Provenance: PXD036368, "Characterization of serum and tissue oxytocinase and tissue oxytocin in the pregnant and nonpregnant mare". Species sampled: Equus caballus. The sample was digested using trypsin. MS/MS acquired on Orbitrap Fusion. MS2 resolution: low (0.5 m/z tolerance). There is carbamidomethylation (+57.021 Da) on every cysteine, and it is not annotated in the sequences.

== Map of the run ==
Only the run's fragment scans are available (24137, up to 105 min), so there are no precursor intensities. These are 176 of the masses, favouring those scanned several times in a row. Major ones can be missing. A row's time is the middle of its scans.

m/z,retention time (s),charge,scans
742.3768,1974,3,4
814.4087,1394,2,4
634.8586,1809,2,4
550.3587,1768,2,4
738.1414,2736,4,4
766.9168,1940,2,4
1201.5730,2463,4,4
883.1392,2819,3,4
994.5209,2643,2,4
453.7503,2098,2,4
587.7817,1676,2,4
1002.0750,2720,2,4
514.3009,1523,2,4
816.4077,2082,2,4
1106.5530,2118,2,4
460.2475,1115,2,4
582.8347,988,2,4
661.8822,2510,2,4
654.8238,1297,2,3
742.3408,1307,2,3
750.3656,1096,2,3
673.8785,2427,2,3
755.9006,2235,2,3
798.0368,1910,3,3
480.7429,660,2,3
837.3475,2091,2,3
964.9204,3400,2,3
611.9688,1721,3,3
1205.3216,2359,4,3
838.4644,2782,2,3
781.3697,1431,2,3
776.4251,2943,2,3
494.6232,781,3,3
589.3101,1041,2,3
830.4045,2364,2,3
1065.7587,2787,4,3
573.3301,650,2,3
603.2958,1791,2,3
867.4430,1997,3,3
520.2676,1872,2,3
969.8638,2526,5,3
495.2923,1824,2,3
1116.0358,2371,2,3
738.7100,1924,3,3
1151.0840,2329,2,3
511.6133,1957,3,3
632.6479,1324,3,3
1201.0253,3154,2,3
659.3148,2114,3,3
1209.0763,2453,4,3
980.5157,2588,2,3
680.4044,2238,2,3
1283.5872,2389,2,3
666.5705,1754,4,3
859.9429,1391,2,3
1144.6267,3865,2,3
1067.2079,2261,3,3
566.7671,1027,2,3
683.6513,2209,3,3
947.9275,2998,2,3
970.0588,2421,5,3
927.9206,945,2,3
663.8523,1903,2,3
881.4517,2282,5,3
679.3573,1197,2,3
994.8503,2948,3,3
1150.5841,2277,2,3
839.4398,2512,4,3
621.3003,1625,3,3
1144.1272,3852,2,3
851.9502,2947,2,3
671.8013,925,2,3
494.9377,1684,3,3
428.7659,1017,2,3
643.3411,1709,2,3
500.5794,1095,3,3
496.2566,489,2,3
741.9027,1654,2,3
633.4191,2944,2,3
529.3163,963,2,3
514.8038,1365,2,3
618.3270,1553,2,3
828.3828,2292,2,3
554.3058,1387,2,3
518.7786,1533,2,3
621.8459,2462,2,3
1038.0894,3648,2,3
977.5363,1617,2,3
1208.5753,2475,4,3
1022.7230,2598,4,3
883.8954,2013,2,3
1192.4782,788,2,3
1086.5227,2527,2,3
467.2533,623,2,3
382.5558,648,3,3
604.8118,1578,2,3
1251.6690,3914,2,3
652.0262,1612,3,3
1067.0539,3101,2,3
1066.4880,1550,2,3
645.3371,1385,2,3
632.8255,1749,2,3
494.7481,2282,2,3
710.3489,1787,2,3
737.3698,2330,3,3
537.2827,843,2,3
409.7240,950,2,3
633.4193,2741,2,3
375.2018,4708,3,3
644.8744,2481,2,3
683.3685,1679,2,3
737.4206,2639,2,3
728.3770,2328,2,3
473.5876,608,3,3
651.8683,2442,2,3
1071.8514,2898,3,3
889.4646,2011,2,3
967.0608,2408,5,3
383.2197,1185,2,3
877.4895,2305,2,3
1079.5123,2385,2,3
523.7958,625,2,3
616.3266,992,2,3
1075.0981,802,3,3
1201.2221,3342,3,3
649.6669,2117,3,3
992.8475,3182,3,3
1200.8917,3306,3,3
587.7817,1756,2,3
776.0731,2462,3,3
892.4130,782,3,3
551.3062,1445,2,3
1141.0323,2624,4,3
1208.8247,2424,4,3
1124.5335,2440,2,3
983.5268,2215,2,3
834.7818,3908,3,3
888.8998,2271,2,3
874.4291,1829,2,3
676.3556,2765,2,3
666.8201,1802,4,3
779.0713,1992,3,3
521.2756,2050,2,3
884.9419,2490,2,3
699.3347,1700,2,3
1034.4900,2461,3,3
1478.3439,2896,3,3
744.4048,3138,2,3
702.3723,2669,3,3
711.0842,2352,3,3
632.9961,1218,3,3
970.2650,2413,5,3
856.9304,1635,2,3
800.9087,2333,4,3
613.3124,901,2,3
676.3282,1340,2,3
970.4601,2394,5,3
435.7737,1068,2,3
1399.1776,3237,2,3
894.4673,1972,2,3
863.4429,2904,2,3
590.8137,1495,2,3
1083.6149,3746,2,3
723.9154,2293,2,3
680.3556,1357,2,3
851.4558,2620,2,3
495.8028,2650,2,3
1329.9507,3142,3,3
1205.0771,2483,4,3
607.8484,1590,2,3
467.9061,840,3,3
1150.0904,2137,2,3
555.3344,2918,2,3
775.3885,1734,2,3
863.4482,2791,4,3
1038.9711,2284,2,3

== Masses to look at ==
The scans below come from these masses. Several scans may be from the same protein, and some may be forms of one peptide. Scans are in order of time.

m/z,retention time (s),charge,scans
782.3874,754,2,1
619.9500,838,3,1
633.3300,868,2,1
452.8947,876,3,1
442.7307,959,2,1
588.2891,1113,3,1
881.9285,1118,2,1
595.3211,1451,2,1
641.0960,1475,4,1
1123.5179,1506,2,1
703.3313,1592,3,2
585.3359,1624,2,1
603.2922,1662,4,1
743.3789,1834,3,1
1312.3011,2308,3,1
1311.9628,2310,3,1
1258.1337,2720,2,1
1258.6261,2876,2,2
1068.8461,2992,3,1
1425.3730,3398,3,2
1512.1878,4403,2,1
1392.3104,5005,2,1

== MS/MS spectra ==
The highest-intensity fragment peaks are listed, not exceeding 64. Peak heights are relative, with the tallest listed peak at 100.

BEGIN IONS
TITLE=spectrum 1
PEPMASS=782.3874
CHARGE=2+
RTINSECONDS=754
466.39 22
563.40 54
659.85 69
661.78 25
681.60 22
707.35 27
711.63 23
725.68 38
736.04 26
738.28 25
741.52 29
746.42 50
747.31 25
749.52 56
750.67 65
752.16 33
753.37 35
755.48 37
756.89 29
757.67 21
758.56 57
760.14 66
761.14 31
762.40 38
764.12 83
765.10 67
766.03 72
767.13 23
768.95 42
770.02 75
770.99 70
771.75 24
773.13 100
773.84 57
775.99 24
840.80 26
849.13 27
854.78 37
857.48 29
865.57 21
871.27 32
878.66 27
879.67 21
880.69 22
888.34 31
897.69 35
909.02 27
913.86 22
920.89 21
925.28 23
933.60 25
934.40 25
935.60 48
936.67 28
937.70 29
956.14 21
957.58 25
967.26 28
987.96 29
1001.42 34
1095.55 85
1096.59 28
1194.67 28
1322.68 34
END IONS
Assignment: LQGAVCGGNSGPPPPR, firm, 98%
Matched peaks:
ion	m/z
y4	466.39
y5	563.40
y7	707.35
y10	935.60
y11	1095.55
y12	1194.67
y14	1322.68
y14^2+	661.78
b9	857.48
b11	1001.42
p-18^2+	773.13
y10 isotope	936.67
y11 isotope	1096.59

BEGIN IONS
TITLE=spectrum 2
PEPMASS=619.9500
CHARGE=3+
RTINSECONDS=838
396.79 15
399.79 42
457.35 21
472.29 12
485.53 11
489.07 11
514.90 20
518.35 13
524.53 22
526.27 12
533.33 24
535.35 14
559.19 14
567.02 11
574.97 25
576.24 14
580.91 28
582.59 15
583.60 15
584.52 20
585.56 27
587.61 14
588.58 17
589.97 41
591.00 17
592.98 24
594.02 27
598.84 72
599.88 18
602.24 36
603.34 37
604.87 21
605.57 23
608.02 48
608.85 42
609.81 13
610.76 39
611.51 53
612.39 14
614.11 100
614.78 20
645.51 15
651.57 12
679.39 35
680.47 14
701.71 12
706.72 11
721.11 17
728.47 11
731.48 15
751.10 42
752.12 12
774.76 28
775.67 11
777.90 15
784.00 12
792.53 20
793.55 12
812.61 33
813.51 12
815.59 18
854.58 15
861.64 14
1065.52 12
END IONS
Assignment: [Acetyl]-MTSM[Oxidation]GLNEEQKEFQK, speculative, 35% / [Acetyl]-M[Oxidation]TSMGLNEEQKEFQK, speculative, 25%
Positional isomers that this scan does not fully resolve.
Matched peaks under the best match:
ion	m/z
y5	679.39
y8	1065.52
b9^2+	526.27
y8^2+ or y4-18	533.33
b10^2+ or y9^2+	589.97
y13^2+ or b13^2+	792.53
p-18^3+	614.11
y5 isotope	680.47

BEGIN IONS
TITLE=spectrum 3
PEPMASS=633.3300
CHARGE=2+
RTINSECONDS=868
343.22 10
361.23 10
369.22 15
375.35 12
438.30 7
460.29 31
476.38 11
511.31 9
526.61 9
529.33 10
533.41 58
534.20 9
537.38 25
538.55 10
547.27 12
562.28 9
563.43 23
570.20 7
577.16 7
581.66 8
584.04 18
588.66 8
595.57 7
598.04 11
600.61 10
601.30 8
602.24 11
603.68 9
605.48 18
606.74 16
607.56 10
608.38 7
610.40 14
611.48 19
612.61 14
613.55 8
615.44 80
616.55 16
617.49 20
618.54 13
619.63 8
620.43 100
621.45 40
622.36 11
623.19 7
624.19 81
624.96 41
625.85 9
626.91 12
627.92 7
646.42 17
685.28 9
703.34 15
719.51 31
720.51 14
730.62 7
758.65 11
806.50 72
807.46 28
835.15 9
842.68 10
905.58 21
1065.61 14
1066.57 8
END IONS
Assignment: VTCVSVGSTTVR, firm, 99%
Matched peaks:
ion	m/z
y3	375.35
y4	476.38
y5	563.43
y6	620.43
y7	719.51
y8	806.50
y9	905.58
y10	1065.61
y10^2+	533.41
y11^2+	584.04
b3	361.23
b4	460.29
b5	547.27
b6	646.42
b7	703.34
b3-18	343.22
b5-18	529.33
p-18^2+	624.19
y6 isotope	621.45
y7 isotope	720.51
y8 isotope	807.46
y10 isotope	1066.57

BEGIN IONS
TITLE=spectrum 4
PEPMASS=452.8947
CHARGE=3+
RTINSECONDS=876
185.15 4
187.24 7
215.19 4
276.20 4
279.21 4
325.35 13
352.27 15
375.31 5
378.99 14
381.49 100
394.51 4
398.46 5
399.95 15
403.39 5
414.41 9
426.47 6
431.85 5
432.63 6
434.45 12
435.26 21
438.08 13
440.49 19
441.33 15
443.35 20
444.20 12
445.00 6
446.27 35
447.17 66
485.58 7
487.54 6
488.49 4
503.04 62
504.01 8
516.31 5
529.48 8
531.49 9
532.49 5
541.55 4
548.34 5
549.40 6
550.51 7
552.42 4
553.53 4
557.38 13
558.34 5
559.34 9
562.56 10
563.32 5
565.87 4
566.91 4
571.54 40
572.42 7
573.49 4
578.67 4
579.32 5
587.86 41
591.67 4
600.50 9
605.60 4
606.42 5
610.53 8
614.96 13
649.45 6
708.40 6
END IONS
Assignment: HSAPWESKWTK, firm, 98%
Matched peaks:
ion	m/z
y3	434.45
y4	562.56
y5	649.45
y5^2+	325.35
y8^2+	531.49
y10^2+	610.53
b5	579.32
b6	708.40
p-18^3+	447.17

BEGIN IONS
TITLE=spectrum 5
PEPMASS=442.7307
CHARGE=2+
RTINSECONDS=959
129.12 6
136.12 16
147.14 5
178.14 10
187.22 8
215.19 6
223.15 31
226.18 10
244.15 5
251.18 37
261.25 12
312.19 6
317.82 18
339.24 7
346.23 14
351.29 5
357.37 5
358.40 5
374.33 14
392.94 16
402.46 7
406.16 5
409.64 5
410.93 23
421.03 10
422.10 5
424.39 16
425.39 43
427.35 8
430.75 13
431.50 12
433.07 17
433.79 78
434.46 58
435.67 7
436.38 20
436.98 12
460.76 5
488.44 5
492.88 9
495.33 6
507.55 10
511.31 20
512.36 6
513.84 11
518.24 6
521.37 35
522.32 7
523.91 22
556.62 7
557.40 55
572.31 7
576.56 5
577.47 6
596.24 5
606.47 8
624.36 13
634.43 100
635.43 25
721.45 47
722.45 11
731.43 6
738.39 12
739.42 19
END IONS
Assignment: YSIM[Oxidation]INK, good, 95% / YSIM[Oxidation]LNK, speculative, 5%
Mass alone cannot separate the I and L versions.
Matched peaks under the best match:
ion	m/z
y1	147.14
y2	261.25
y3	374.33
y4	521.37
y5	634.43
y5^2+	317.82
y6	721.45
b2	251.18
b4	511.31
b5	624.36
b6	738.39
y1-18	129.12
y2-17	244.15
y3-17	357.37
b3-18	346.23
b5-18	606.47
a2	223.15
p-18^2+	433.79
b4 isotope	512.36
y4 isotope	522.32
y5 isotope	635.43
y6 isotope	722.45

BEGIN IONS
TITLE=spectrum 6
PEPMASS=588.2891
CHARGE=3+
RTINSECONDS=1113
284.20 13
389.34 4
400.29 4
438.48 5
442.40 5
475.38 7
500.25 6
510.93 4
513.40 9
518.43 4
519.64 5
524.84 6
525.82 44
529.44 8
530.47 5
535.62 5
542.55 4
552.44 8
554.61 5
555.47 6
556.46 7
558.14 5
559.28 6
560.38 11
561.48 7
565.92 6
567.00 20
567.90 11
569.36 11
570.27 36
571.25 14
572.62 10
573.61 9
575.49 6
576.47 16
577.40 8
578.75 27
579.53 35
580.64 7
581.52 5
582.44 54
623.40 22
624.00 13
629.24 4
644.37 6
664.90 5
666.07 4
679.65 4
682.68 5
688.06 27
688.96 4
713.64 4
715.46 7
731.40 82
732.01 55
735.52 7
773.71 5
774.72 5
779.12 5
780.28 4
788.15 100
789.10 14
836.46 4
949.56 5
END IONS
Assignment: STISEIKECADEPVGK, firm, 99%
Matched peaks:
ion	m/z
y4	400.29
y5	529.44
y6	644.37
y7	715.46
y10^2+	567.00
y11^2+	623.40
y12^2+	688.06
y14^2+	788.15
y14^3+	525.82
b4	389.34
b9^2+	524.84
b10^2+	560.38
b3-18	284.20
b5-18	500.25
p-18^3+	582.44

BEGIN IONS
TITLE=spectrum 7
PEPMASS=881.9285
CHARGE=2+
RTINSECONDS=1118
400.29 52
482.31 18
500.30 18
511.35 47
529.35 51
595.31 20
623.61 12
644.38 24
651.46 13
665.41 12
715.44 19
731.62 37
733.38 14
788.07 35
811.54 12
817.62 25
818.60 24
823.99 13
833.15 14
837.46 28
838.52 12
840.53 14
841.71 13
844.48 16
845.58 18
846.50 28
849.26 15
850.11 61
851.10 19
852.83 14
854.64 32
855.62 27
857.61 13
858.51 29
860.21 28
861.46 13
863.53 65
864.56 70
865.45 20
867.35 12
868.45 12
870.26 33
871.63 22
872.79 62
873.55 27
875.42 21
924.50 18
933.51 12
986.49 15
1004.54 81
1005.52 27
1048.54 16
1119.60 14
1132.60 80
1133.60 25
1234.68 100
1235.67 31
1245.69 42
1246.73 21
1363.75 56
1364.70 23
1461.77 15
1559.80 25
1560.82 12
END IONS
Same neutral mass as scan 6, at another charge and at about the same time. Shared peaks include that scan's y4, y5, y6, y7, y11^2+ and y14^2+.
Assignment: STISEIKECADEPVGK, firm, 99%
Matched peaks:
ion	m/z
y4	400.29
y5	529.35
y6	644.38
y7	715.44
y8	875.42
y9	1004.54
y10	1132.60
y11	1245.69
y11^2+	623.61
y13	1461.77
y13^2+	731.62
y14^2+	788.07
b9	1048.54
b10	1119.60
b11	1234.68
b12	1363.75
b14	1559.80
y5-18	511.35
y9-18	986.49
b5-18	500.30
p-18^2+	872.79
y9 isotope	1005.52
y10 isotope	1133.60
b11 isotope	1235.67
y11 isotope	1246.73
b12 isotope	1364.70
b14 isotope	1560.82

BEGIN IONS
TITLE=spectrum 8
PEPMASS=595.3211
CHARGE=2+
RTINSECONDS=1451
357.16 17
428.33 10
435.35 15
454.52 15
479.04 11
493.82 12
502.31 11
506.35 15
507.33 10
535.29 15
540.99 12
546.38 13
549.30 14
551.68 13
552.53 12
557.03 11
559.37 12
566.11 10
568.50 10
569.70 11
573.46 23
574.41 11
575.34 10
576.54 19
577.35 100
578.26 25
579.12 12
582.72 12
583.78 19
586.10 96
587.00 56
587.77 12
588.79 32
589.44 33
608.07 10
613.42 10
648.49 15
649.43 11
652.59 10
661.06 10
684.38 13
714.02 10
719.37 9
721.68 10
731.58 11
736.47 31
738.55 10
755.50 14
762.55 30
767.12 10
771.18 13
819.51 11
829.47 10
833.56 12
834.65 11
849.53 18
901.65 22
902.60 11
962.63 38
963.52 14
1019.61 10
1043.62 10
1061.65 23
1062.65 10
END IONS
Assignment: VADAANAAAFIR, firm, 99%
Matched peaks:
ion	m/z
y3	435.35
y4	506.35
y5	577.35
y6	648.49
y7	762.55
y8	833.56
y10	1019.61
b4	357.16
b5	428.33
b7	613.42
b8	684.38
b9	755.50
y5-18	559.37
p-18^2+	586.10
y5 isotope	578.26

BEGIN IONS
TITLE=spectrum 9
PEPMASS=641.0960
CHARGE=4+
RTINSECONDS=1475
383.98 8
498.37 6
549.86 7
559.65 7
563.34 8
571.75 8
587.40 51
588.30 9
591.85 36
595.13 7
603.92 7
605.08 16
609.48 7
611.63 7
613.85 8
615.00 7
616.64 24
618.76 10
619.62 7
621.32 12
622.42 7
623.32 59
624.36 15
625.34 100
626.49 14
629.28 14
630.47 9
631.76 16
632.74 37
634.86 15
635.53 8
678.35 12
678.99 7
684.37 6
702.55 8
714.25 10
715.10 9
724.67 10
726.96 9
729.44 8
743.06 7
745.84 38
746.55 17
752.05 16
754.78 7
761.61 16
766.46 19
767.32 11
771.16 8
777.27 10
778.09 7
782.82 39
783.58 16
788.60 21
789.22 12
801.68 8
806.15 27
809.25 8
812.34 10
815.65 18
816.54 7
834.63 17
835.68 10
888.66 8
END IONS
Assignment: VVQGKEPAHLM[Oxidation]SLFGGKPM[Oxidation]IVYK, firm, 99%
Matched peaks:
ion	m/z
y6	766.46
y11^2+	634.86
y13^2+	752.05
y20^3+	745.84
b11^2+	603.92
b16^2+	834.63
b6-18	623.32
b15^2+ or b22^3+	806.15
b6-18 isotope	624.36
y6 isotope	767.32

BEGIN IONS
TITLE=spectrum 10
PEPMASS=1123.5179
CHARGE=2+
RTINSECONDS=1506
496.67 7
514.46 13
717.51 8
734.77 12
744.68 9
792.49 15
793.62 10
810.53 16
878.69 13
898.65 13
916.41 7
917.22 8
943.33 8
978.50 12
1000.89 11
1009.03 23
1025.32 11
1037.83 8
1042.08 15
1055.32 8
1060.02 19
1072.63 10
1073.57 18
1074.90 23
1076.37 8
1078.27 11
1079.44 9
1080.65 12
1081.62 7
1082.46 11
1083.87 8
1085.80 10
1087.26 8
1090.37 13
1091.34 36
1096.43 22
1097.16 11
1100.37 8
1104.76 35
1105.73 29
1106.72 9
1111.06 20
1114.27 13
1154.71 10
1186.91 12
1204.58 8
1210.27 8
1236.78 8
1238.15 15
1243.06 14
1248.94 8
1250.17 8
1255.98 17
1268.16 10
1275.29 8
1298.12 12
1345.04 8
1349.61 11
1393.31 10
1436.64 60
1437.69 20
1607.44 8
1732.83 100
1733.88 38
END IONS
Assignment: TQQGVPAQPADFQAEAESDTR, good, 90%
Matched peaks:
ion	m/z
y8	878.69
y13	1436.64
y16	1732.83
y17^2+	916.41
y19^2+	1009.03
b5	514.46
b8	810.53
b10	978.50
b8-18	792.49
b8-18 isotope	793.62
y13 isotope	1437.69
y16 isotope	1733.88

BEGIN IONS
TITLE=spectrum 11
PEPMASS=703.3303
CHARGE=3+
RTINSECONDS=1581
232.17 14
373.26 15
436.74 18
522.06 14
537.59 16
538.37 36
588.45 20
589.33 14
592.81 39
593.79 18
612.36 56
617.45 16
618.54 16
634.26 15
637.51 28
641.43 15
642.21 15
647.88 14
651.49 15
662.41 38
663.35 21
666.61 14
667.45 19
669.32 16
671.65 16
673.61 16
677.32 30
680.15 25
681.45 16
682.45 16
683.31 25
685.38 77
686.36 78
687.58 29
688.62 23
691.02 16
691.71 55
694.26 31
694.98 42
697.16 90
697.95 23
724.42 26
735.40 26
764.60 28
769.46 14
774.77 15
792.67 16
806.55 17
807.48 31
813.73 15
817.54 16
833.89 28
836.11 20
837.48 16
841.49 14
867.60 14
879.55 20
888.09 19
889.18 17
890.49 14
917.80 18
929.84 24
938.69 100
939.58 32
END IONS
Assignment: GQEQHWWIGLHTAESDGR as its M+1 isotope, tentative, 40%
Matched peaks:
ion	m/z
y2	232.17
y6	634.26
y7	735.40
y10^2+	522.06
y12^2+	671.65
b14^2+	837.48
b16^2+	938.69
p-18^3+	697.16

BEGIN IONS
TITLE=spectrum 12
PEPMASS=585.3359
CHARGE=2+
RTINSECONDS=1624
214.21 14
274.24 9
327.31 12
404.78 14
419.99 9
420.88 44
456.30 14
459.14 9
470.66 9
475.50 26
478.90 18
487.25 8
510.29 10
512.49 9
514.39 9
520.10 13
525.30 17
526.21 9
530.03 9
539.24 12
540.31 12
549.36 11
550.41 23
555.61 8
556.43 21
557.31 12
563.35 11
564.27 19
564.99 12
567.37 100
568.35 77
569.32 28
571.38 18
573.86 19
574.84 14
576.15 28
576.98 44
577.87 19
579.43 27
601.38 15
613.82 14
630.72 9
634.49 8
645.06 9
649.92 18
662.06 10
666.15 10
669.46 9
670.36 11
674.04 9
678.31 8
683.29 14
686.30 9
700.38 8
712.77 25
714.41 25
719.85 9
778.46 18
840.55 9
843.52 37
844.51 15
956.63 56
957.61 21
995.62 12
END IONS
Assignment: NVLELNNVVR, firm, 99%
Matched peaks:
ion	m/z
y2	274.24
y4	487.25
y5	601.38
y6	714.41
y7	843.52
y8	956.63
y8^2+	478.90
b2	214.21
b3	327.31
b4	456.30
b9	995.62
y7 isotope	844.51
y8 isotope	957.61

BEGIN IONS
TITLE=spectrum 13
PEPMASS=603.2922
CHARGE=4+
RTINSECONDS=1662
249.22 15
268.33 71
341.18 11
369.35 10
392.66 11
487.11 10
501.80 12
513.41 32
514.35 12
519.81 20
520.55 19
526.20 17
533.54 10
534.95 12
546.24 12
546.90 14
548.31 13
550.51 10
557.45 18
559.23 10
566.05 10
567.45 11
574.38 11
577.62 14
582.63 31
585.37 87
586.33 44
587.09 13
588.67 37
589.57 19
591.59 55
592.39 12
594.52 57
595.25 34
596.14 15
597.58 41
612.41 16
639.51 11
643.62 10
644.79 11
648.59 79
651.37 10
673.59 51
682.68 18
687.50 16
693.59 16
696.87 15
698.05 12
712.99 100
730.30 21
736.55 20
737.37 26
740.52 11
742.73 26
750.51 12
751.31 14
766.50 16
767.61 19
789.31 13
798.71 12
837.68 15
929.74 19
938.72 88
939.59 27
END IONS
Assignment: GQEQHWWIGLHTAESDGRFR, firm, 99%
Matched peaks:
ion	m/z
y4^2+	268.33
y10^2+	588.67
y11^2+	644.79
y12^2+	673.59
b6	766.50
b8^2+	533.54
b14^2+	837.68
b16^2+	938.72
y6 or b12^2+	737.37

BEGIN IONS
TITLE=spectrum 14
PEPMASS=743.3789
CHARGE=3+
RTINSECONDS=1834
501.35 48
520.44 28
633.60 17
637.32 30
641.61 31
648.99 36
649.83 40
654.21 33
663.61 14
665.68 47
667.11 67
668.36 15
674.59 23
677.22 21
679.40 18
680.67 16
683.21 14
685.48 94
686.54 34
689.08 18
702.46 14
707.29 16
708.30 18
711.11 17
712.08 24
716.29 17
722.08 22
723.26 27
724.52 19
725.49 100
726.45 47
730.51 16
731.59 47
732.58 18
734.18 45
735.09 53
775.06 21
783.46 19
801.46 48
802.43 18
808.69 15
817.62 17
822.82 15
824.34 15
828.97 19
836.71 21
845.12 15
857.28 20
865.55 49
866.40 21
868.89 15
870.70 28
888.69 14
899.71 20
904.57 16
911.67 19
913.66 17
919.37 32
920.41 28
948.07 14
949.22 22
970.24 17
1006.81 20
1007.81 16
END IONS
Assignment: unidentified

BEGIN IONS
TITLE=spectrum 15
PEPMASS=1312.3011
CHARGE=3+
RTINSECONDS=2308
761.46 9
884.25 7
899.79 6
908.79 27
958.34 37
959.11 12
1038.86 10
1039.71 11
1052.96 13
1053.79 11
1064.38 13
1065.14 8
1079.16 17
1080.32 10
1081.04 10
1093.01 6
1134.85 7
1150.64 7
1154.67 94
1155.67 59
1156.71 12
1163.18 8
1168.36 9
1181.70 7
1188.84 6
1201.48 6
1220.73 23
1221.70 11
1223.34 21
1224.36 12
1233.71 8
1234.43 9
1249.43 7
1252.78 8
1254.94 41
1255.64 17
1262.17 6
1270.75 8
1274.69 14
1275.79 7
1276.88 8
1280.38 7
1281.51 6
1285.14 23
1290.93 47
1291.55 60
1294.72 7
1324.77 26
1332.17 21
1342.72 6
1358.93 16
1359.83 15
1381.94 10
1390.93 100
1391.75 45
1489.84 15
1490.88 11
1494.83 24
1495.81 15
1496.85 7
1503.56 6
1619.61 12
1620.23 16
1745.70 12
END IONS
Assignment: ATPYTYPVPLRDDGNM[Oxidation]PDVPSHPQDPQGPSLEWLK as its M+1 isotope, fair, 65% / ATPYTYPVPLRDDGNM[Oxidation]PDVPSHPQDPQ[Deamidated]GPSLEWLK, speculative, 10%
The extra dalton could be deamidation or an isotope peak.
Matched peaks under the best match:
ion	m/z
y10	1154.67
y13	1494.83
y16^2+	908.79
y17^2+	958.34
y19^2+	1064.38
y22^2+	1223.34
y29^2+	1619.61
y33^3+	1254.94
b13	1489.84
b22^2+	1220.73
b25^2+	1390.93
b27^2+	1503.56
b25-18^2+	1381.94
y10 isotope	1155.67
b13 isotope	1490.88
y13 isotope	1495.81

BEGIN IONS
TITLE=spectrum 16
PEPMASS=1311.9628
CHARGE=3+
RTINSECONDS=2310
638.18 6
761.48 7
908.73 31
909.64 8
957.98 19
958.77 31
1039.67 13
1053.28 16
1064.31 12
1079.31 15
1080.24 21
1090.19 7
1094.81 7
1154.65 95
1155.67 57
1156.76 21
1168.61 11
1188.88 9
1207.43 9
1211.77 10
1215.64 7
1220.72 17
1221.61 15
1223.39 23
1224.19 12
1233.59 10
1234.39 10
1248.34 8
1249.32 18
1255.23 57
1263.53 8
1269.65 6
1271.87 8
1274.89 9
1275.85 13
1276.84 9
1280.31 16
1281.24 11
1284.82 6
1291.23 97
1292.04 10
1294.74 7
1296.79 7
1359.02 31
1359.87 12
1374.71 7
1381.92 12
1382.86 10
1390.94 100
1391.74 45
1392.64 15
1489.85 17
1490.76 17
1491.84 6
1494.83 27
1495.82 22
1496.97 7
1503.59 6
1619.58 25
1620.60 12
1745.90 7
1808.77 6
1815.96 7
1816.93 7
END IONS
Assignment: ATPYTYPVPLRDDGNM[Oxidation]PDVPSHPQDPQGPSLEWLK, good, 90%
Matched peaks:
ion	m/z
y10	1154.65
y11	1269.65
y13	1494.83
y16	1815.96
y16^2+	908.73
y17^2+	957.98
y19^2+	1064.31
y22^2+	1223.39
y29^2+	1619.58
y29^3+	1080.24
b12	1374.71
b13	1489.85
b22^2+	1220.72
b25^2+	1390.94
b27^2+	1503.59
b34^3+	1263.53
y9-18	1039.67
y23-18^2+	1271.87
b22-18^2+	1211.77
b25-18^2+	1381.92
y10 isotope	1155.67
b13 isotope	1490.76
y13 isotope	1495.82
y16 isotope	1816.93

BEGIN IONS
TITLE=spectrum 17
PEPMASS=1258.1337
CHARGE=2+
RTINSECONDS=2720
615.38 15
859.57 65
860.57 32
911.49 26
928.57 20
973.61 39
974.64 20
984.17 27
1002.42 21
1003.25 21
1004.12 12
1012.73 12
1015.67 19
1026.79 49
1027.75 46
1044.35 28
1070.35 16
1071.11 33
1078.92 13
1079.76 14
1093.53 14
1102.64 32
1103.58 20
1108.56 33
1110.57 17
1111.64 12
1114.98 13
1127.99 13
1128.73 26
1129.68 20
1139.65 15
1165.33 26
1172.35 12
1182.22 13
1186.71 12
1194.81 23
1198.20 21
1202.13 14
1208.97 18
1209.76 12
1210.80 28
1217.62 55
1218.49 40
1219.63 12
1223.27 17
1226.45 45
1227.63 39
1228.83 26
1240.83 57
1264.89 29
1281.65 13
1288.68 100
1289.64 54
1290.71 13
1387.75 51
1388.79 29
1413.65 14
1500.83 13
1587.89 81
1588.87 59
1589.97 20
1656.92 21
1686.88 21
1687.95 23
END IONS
Assignment: VSNGAGPM[Oxidation]VVSLVADENPFAQGALR, firm, 99%
Matched peaks:
ion	m/z
y6	615.38
y8	859.57
y9	973.61
y10	1102.64
y11	1217.62
y12	1288.68
y13	1387.75
y14	1500.83
y15	1587.89
y16	1686.88
y20^2+	1044.35
y21^2+	1079.76
y23^2+	1165.33
y24^2+	1208.97
b10	928.57
b12	1128.73
b15	1413.65
b17	1656.92
b10-17	911.49
b12-18	1110.57
b14-17	1281.65
b11 or y19^2+	1015.67
y8 isotope	860.57
y9 isotope	974.64
y10 isotope	1103.58
b12 isotope	1129.68
y11 isotope	1218.49
y12 isotope	1289.64
y13 isotope	1388.79
y15 isotope	1588.87
y16 isotope	1687.95

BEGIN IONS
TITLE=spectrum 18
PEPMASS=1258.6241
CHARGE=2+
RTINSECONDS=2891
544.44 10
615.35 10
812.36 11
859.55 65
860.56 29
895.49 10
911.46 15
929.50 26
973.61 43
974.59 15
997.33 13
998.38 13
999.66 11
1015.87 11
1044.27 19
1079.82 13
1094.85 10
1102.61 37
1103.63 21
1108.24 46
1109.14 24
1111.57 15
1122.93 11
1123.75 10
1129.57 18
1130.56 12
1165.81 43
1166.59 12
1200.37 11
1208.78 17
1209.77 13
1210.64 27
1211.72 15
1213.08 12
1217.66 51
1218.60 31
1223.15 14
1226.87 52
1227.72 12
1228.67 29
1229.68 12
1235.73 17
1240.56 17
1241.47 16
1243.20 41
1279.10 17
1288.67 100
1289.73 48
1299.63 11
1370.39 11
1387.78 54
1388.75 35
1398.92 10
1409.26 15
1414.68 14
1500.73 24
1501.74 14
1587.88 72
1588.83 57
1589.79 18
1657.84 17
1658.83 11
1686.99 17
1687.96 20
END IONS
Relative to scan 17, the neutral mass is about 0.98 Da heavier. Shared peaks include scan 17's y12, y13, y14, y15, y16, y20^2+, y21^2+ and y23^2+.
Assignment: VSN[Deamidated]GAGPM[Oxidation]VVSLVADENPFAQGALR, fair, 75% / VSN[Deamidated]GAGP[Oxidation]MVVSLVADENPFAQGALR, speculative, 10%
Positional isomers that this scan does not fully resolve.
Matched peaks under the best match:
ion	m/z
y5	544.44
y6	615.35
y8	859.55
y9	973.61
y10	1102.61
y11	1217.66
y12	1288.67
y13	1387.78
y14	1500.73
y15	1587.88
y16	1686.99
y19^2+	1015.87
y20^2+	1044.27
y21^2+	1079.82
y22^2+	1108.24
y23^2+	1165.81
b10	929.50
b12	1129.57
b13	1228.67
b14	1299.63
b15	1414.68
b17	1657.84
b9-18	812.36
b10-18	911.46
b12-18	1111.57
b13-18	1210.64
y8 isotope	860.56
y9 isotope	974.59
y10 isotope	1103.63
b12 isotope	1130.56
b13-18 isotope	1211.72
y11 isotope	1218.60
b13 isotope	1229.68
y12 isotope	1289.73
y13 isotope	1388.75
y14 isotope	1501.74
y15 isotope	1588.83
b17 isotope	1658.83
y16 isotope	1687.96

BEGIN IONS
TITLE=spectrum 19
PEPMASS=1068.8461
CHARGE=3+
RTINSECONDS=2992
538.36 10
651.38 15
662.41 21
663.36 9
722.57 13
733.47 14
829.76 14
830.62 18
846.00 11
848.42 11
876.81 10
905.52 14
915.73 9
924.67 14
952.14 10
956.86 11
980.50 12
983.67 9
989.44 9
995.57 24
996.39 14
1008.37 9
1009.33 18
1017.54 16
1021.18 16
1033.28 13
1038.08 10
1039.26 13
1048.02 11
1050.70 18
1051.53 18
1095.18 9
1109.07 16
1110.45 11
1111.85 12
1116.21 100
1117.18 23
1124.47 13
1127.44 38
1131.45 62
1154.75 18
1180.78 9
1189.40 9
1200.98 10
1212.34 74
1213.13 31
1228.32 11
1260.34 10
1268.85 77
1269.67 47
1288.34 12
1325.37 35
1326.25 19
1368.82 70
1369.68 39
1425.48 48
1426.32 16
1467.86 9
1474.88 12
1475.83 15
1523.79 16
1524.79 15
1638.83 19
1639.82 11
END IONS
Assignment: AGGAVLSILDEM[Oxidation]ENVFVWEHLQSSEGQSR, good, 90%
Matched peaks:
ion	m/z
y12^2+	722.57
y16^2+	952.14
y19^2+	1154.75
y20^2+	1212.34
y21^2+	1268.85
y22^2+	1325.37
y23^2+	1368.82
y24^2+	1425.48
y25^2+	1474.88
y25^3+	983.67
b19^2+	1039.26
b22^2+	1228.32
y10-18	1110.45
b7-18	538.36
b8-18	651.38

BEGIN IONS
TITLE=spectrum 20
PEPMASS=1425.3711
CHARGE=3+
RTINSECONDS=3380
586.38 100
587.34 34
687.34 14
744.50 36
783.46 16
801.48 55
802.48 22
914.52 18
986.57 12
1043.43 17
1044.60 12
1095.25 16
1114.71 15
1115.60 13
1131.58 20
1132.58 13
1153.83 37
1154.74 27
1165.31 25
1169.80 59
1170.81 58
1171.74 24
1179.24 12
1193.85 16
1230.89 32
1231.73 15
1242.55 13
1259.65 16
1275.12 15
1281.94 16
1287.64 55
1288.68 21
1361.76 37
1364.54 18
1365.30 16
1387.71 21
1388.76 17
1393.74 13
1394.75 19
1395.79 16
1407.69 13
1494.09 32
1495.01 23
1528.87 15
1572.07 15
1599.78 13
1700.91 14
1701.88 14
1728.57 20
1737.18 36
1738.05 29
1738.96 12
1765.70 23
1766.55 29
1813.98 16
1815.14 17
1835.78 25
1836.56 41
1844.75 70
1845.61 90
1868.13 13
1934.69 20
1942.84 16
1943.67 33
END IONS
Assignment: QGQIIYNWQGAQSTQDEVAASAILTAQLDEELGGTPVQSR as its M+1 isotope, tentative, 55% / QGQIIYN[Deamidated]WQGAQSTQDEVAASAILTAQLDEELGGTPVQSR, speculative, 10% / QGQIIYNWQGAQSTQ[Deamidated]DEVAASAILTAQLDEELGGTPVQSR, speculative, 10% / QGQIIYNWQGAQ[Deamidated]STQDEVAASAILTAQLDEELGGTPVQSR, speculative, 5%
Matched peaks under the best match:
ion	m/z
y5	586.38
y6	687.34
y7	744.50
y8	801.48
y9	914.52
y12	1287.64
y14	1528.87
y15	1599.78
y16	1700.91
y17	1813.98
y31^2+	1572.07
b9	1131.58
b11	1259.65
b12	1387.71
b20^2+	1095.25
b23^2+	1230.89
b28^2+	1494.09
b32^2+	1737.18
b33^2+	1765.70
b35^2+	1844.75
b37^2+	1942.84
y8-18	783.46
b8-17	986.57
b11-17	1242.55
b22-18^2+	1165.31
y20^2+ or y10	1043.43
y5 isotope	587.34
y8 isotope	802.48
b9 isotope	1132.58
y12 isotope	1288.68
b12 isotope	1388.76
y16 isotope	1701.88
y17 isotope	1815.14

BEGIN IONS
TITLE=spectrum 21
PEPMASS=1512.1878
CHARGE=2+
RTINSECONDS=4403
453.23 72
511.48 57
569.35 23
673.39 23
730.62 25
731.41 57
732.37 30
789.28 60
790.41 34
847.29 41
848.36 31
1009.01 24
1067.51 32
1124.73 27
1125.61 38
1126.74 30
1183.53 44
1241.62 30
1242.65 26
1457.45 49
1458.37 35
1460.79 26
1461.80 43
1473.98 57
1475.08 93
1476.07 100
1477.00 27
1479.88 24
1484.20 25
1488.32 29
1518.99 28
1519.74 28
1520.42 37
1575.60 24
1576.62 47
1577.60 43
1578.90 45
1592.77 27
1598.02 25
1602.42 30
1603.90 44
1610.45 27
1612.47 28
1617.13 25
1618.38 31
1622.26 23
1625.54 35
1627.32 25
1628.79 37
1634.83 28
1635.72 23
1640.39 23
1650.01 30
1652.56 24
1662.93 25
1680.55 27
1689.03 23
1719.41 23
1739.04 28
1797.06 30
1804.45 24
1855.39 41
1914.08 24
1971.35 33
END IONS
Assignment: no reliable match

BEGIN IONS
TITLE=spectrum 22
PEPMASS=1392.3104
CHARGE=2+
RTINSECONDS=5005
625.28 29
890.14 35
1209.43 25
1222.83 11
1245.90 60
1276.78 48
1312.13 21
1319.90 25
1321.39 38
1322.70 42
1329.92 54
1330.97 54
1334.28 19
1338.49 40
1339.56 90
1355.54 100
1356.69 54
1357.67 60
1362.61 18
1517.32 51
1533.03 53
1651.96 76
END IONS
Assignment: none found

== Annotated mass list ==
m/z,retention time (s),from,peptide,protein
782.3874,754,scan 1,LQGAVCGGNSGPPPPR,MRC2
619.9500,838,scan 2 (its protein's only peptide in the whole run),[Acetyl]-MTSM[Oxidation]GLNEEQKEFQK (only a guess),"ACAD8, if the peptide is right (rests on one peptide)"
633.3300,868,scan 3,VTCVSVGSTTVR,PTPRF
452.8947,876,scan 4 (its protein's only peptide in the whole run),HSAPWESKWTK,MT-ATP8 (rests on one peptide)
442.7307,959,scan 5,YSIM[Oxidation]INK,NDUFA3
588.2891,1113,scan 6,STISEIKECADEPVGK,GLG1
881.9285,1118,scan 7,STISEIKECADEPVGK,GLG1
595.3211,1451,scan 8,VADAANAAAFIR,ABCB10
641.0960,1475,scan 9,VVQGKEPAHLM[Oxidation]SLFGGKPM[Oxidation]IVYK,GSN
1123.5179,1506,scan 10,TQQGVPAQPADFQAEAESDTR,PTPRF
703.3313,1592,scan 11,GQEQHWWIGLHTAESDGR as its M+1 isotope (only a guess),"MRC2, if the peptide is right"
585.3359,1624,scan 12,NVLELNNVVR,PTPRF
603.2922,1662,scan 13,GQEQHWWIGLHTAESDGRFR,MRC2
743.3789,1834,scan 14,unknown,-
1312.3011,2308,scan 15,ATPYTYPVPLRDDGNM[Oxidation]PDVPSHPQDPQGPSLEWLK as its M+1 isotope (uncertain),"NDUFA3, if the peptide is right"
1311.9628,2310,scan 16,ATPYTYPVPLRDDGNM[Oxidation]PDVPSHPQDPQGPSLEWLK,NDUFA3
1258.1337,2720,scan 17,VSNGAGPM[Oxidation]VVSLVADENPFAQGALR,GSN
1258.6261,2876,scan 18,VSN[Deamidated]GAGPM[Oxidation]VVSLVADENPFAQGALR (site uncertain),GSN
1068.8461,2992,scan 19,AGGAVLSILDEM[Oxidation]ENVFVWEHLQSSEGQSR,MRC2
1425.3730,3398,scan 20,QGQIIYNWQGAQSTQDEVAASAILTAQLDEELGGTPVQSR as its M+1 isotope (uncertain),"GSN, if the peptide is right"
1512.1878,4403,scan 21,unknown,-
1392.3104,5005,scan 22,unknown,-

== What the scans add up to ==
- Scans 1, 13 and 19: 3 peptides of C-type mannose receptor 2 (MRC2, F6SEM5). These scans cover residues 851-870, 1207-1222 and 1267-1295 of its 1456 residues. Scan 11 may belong here too.
- Scans 3, 10 and 12: 3 peptides of Receptor-type tyrosine-protein phosphatase F (PTPRF, F7DNP8). These scans cover residues 283-292, 507-527 and 613-624 of its 1917 residues.
- Scans 5 and 16: 2 peptides of NADH dehydrogenase [ubiquinone] 1 alpha subcomplex subunit 3 (NDUFA3, A0A9L0T7H8). These scans cover residues 278-319 of its 321 residues. Scan 15 may belong here too.
- Scans 9, 17 and 18: 2 peptides of Gelsolin (GSN, Q28372). These scans cover residues 252-276 and 475-497 of its 731 residues. Scan 20 may belong here too.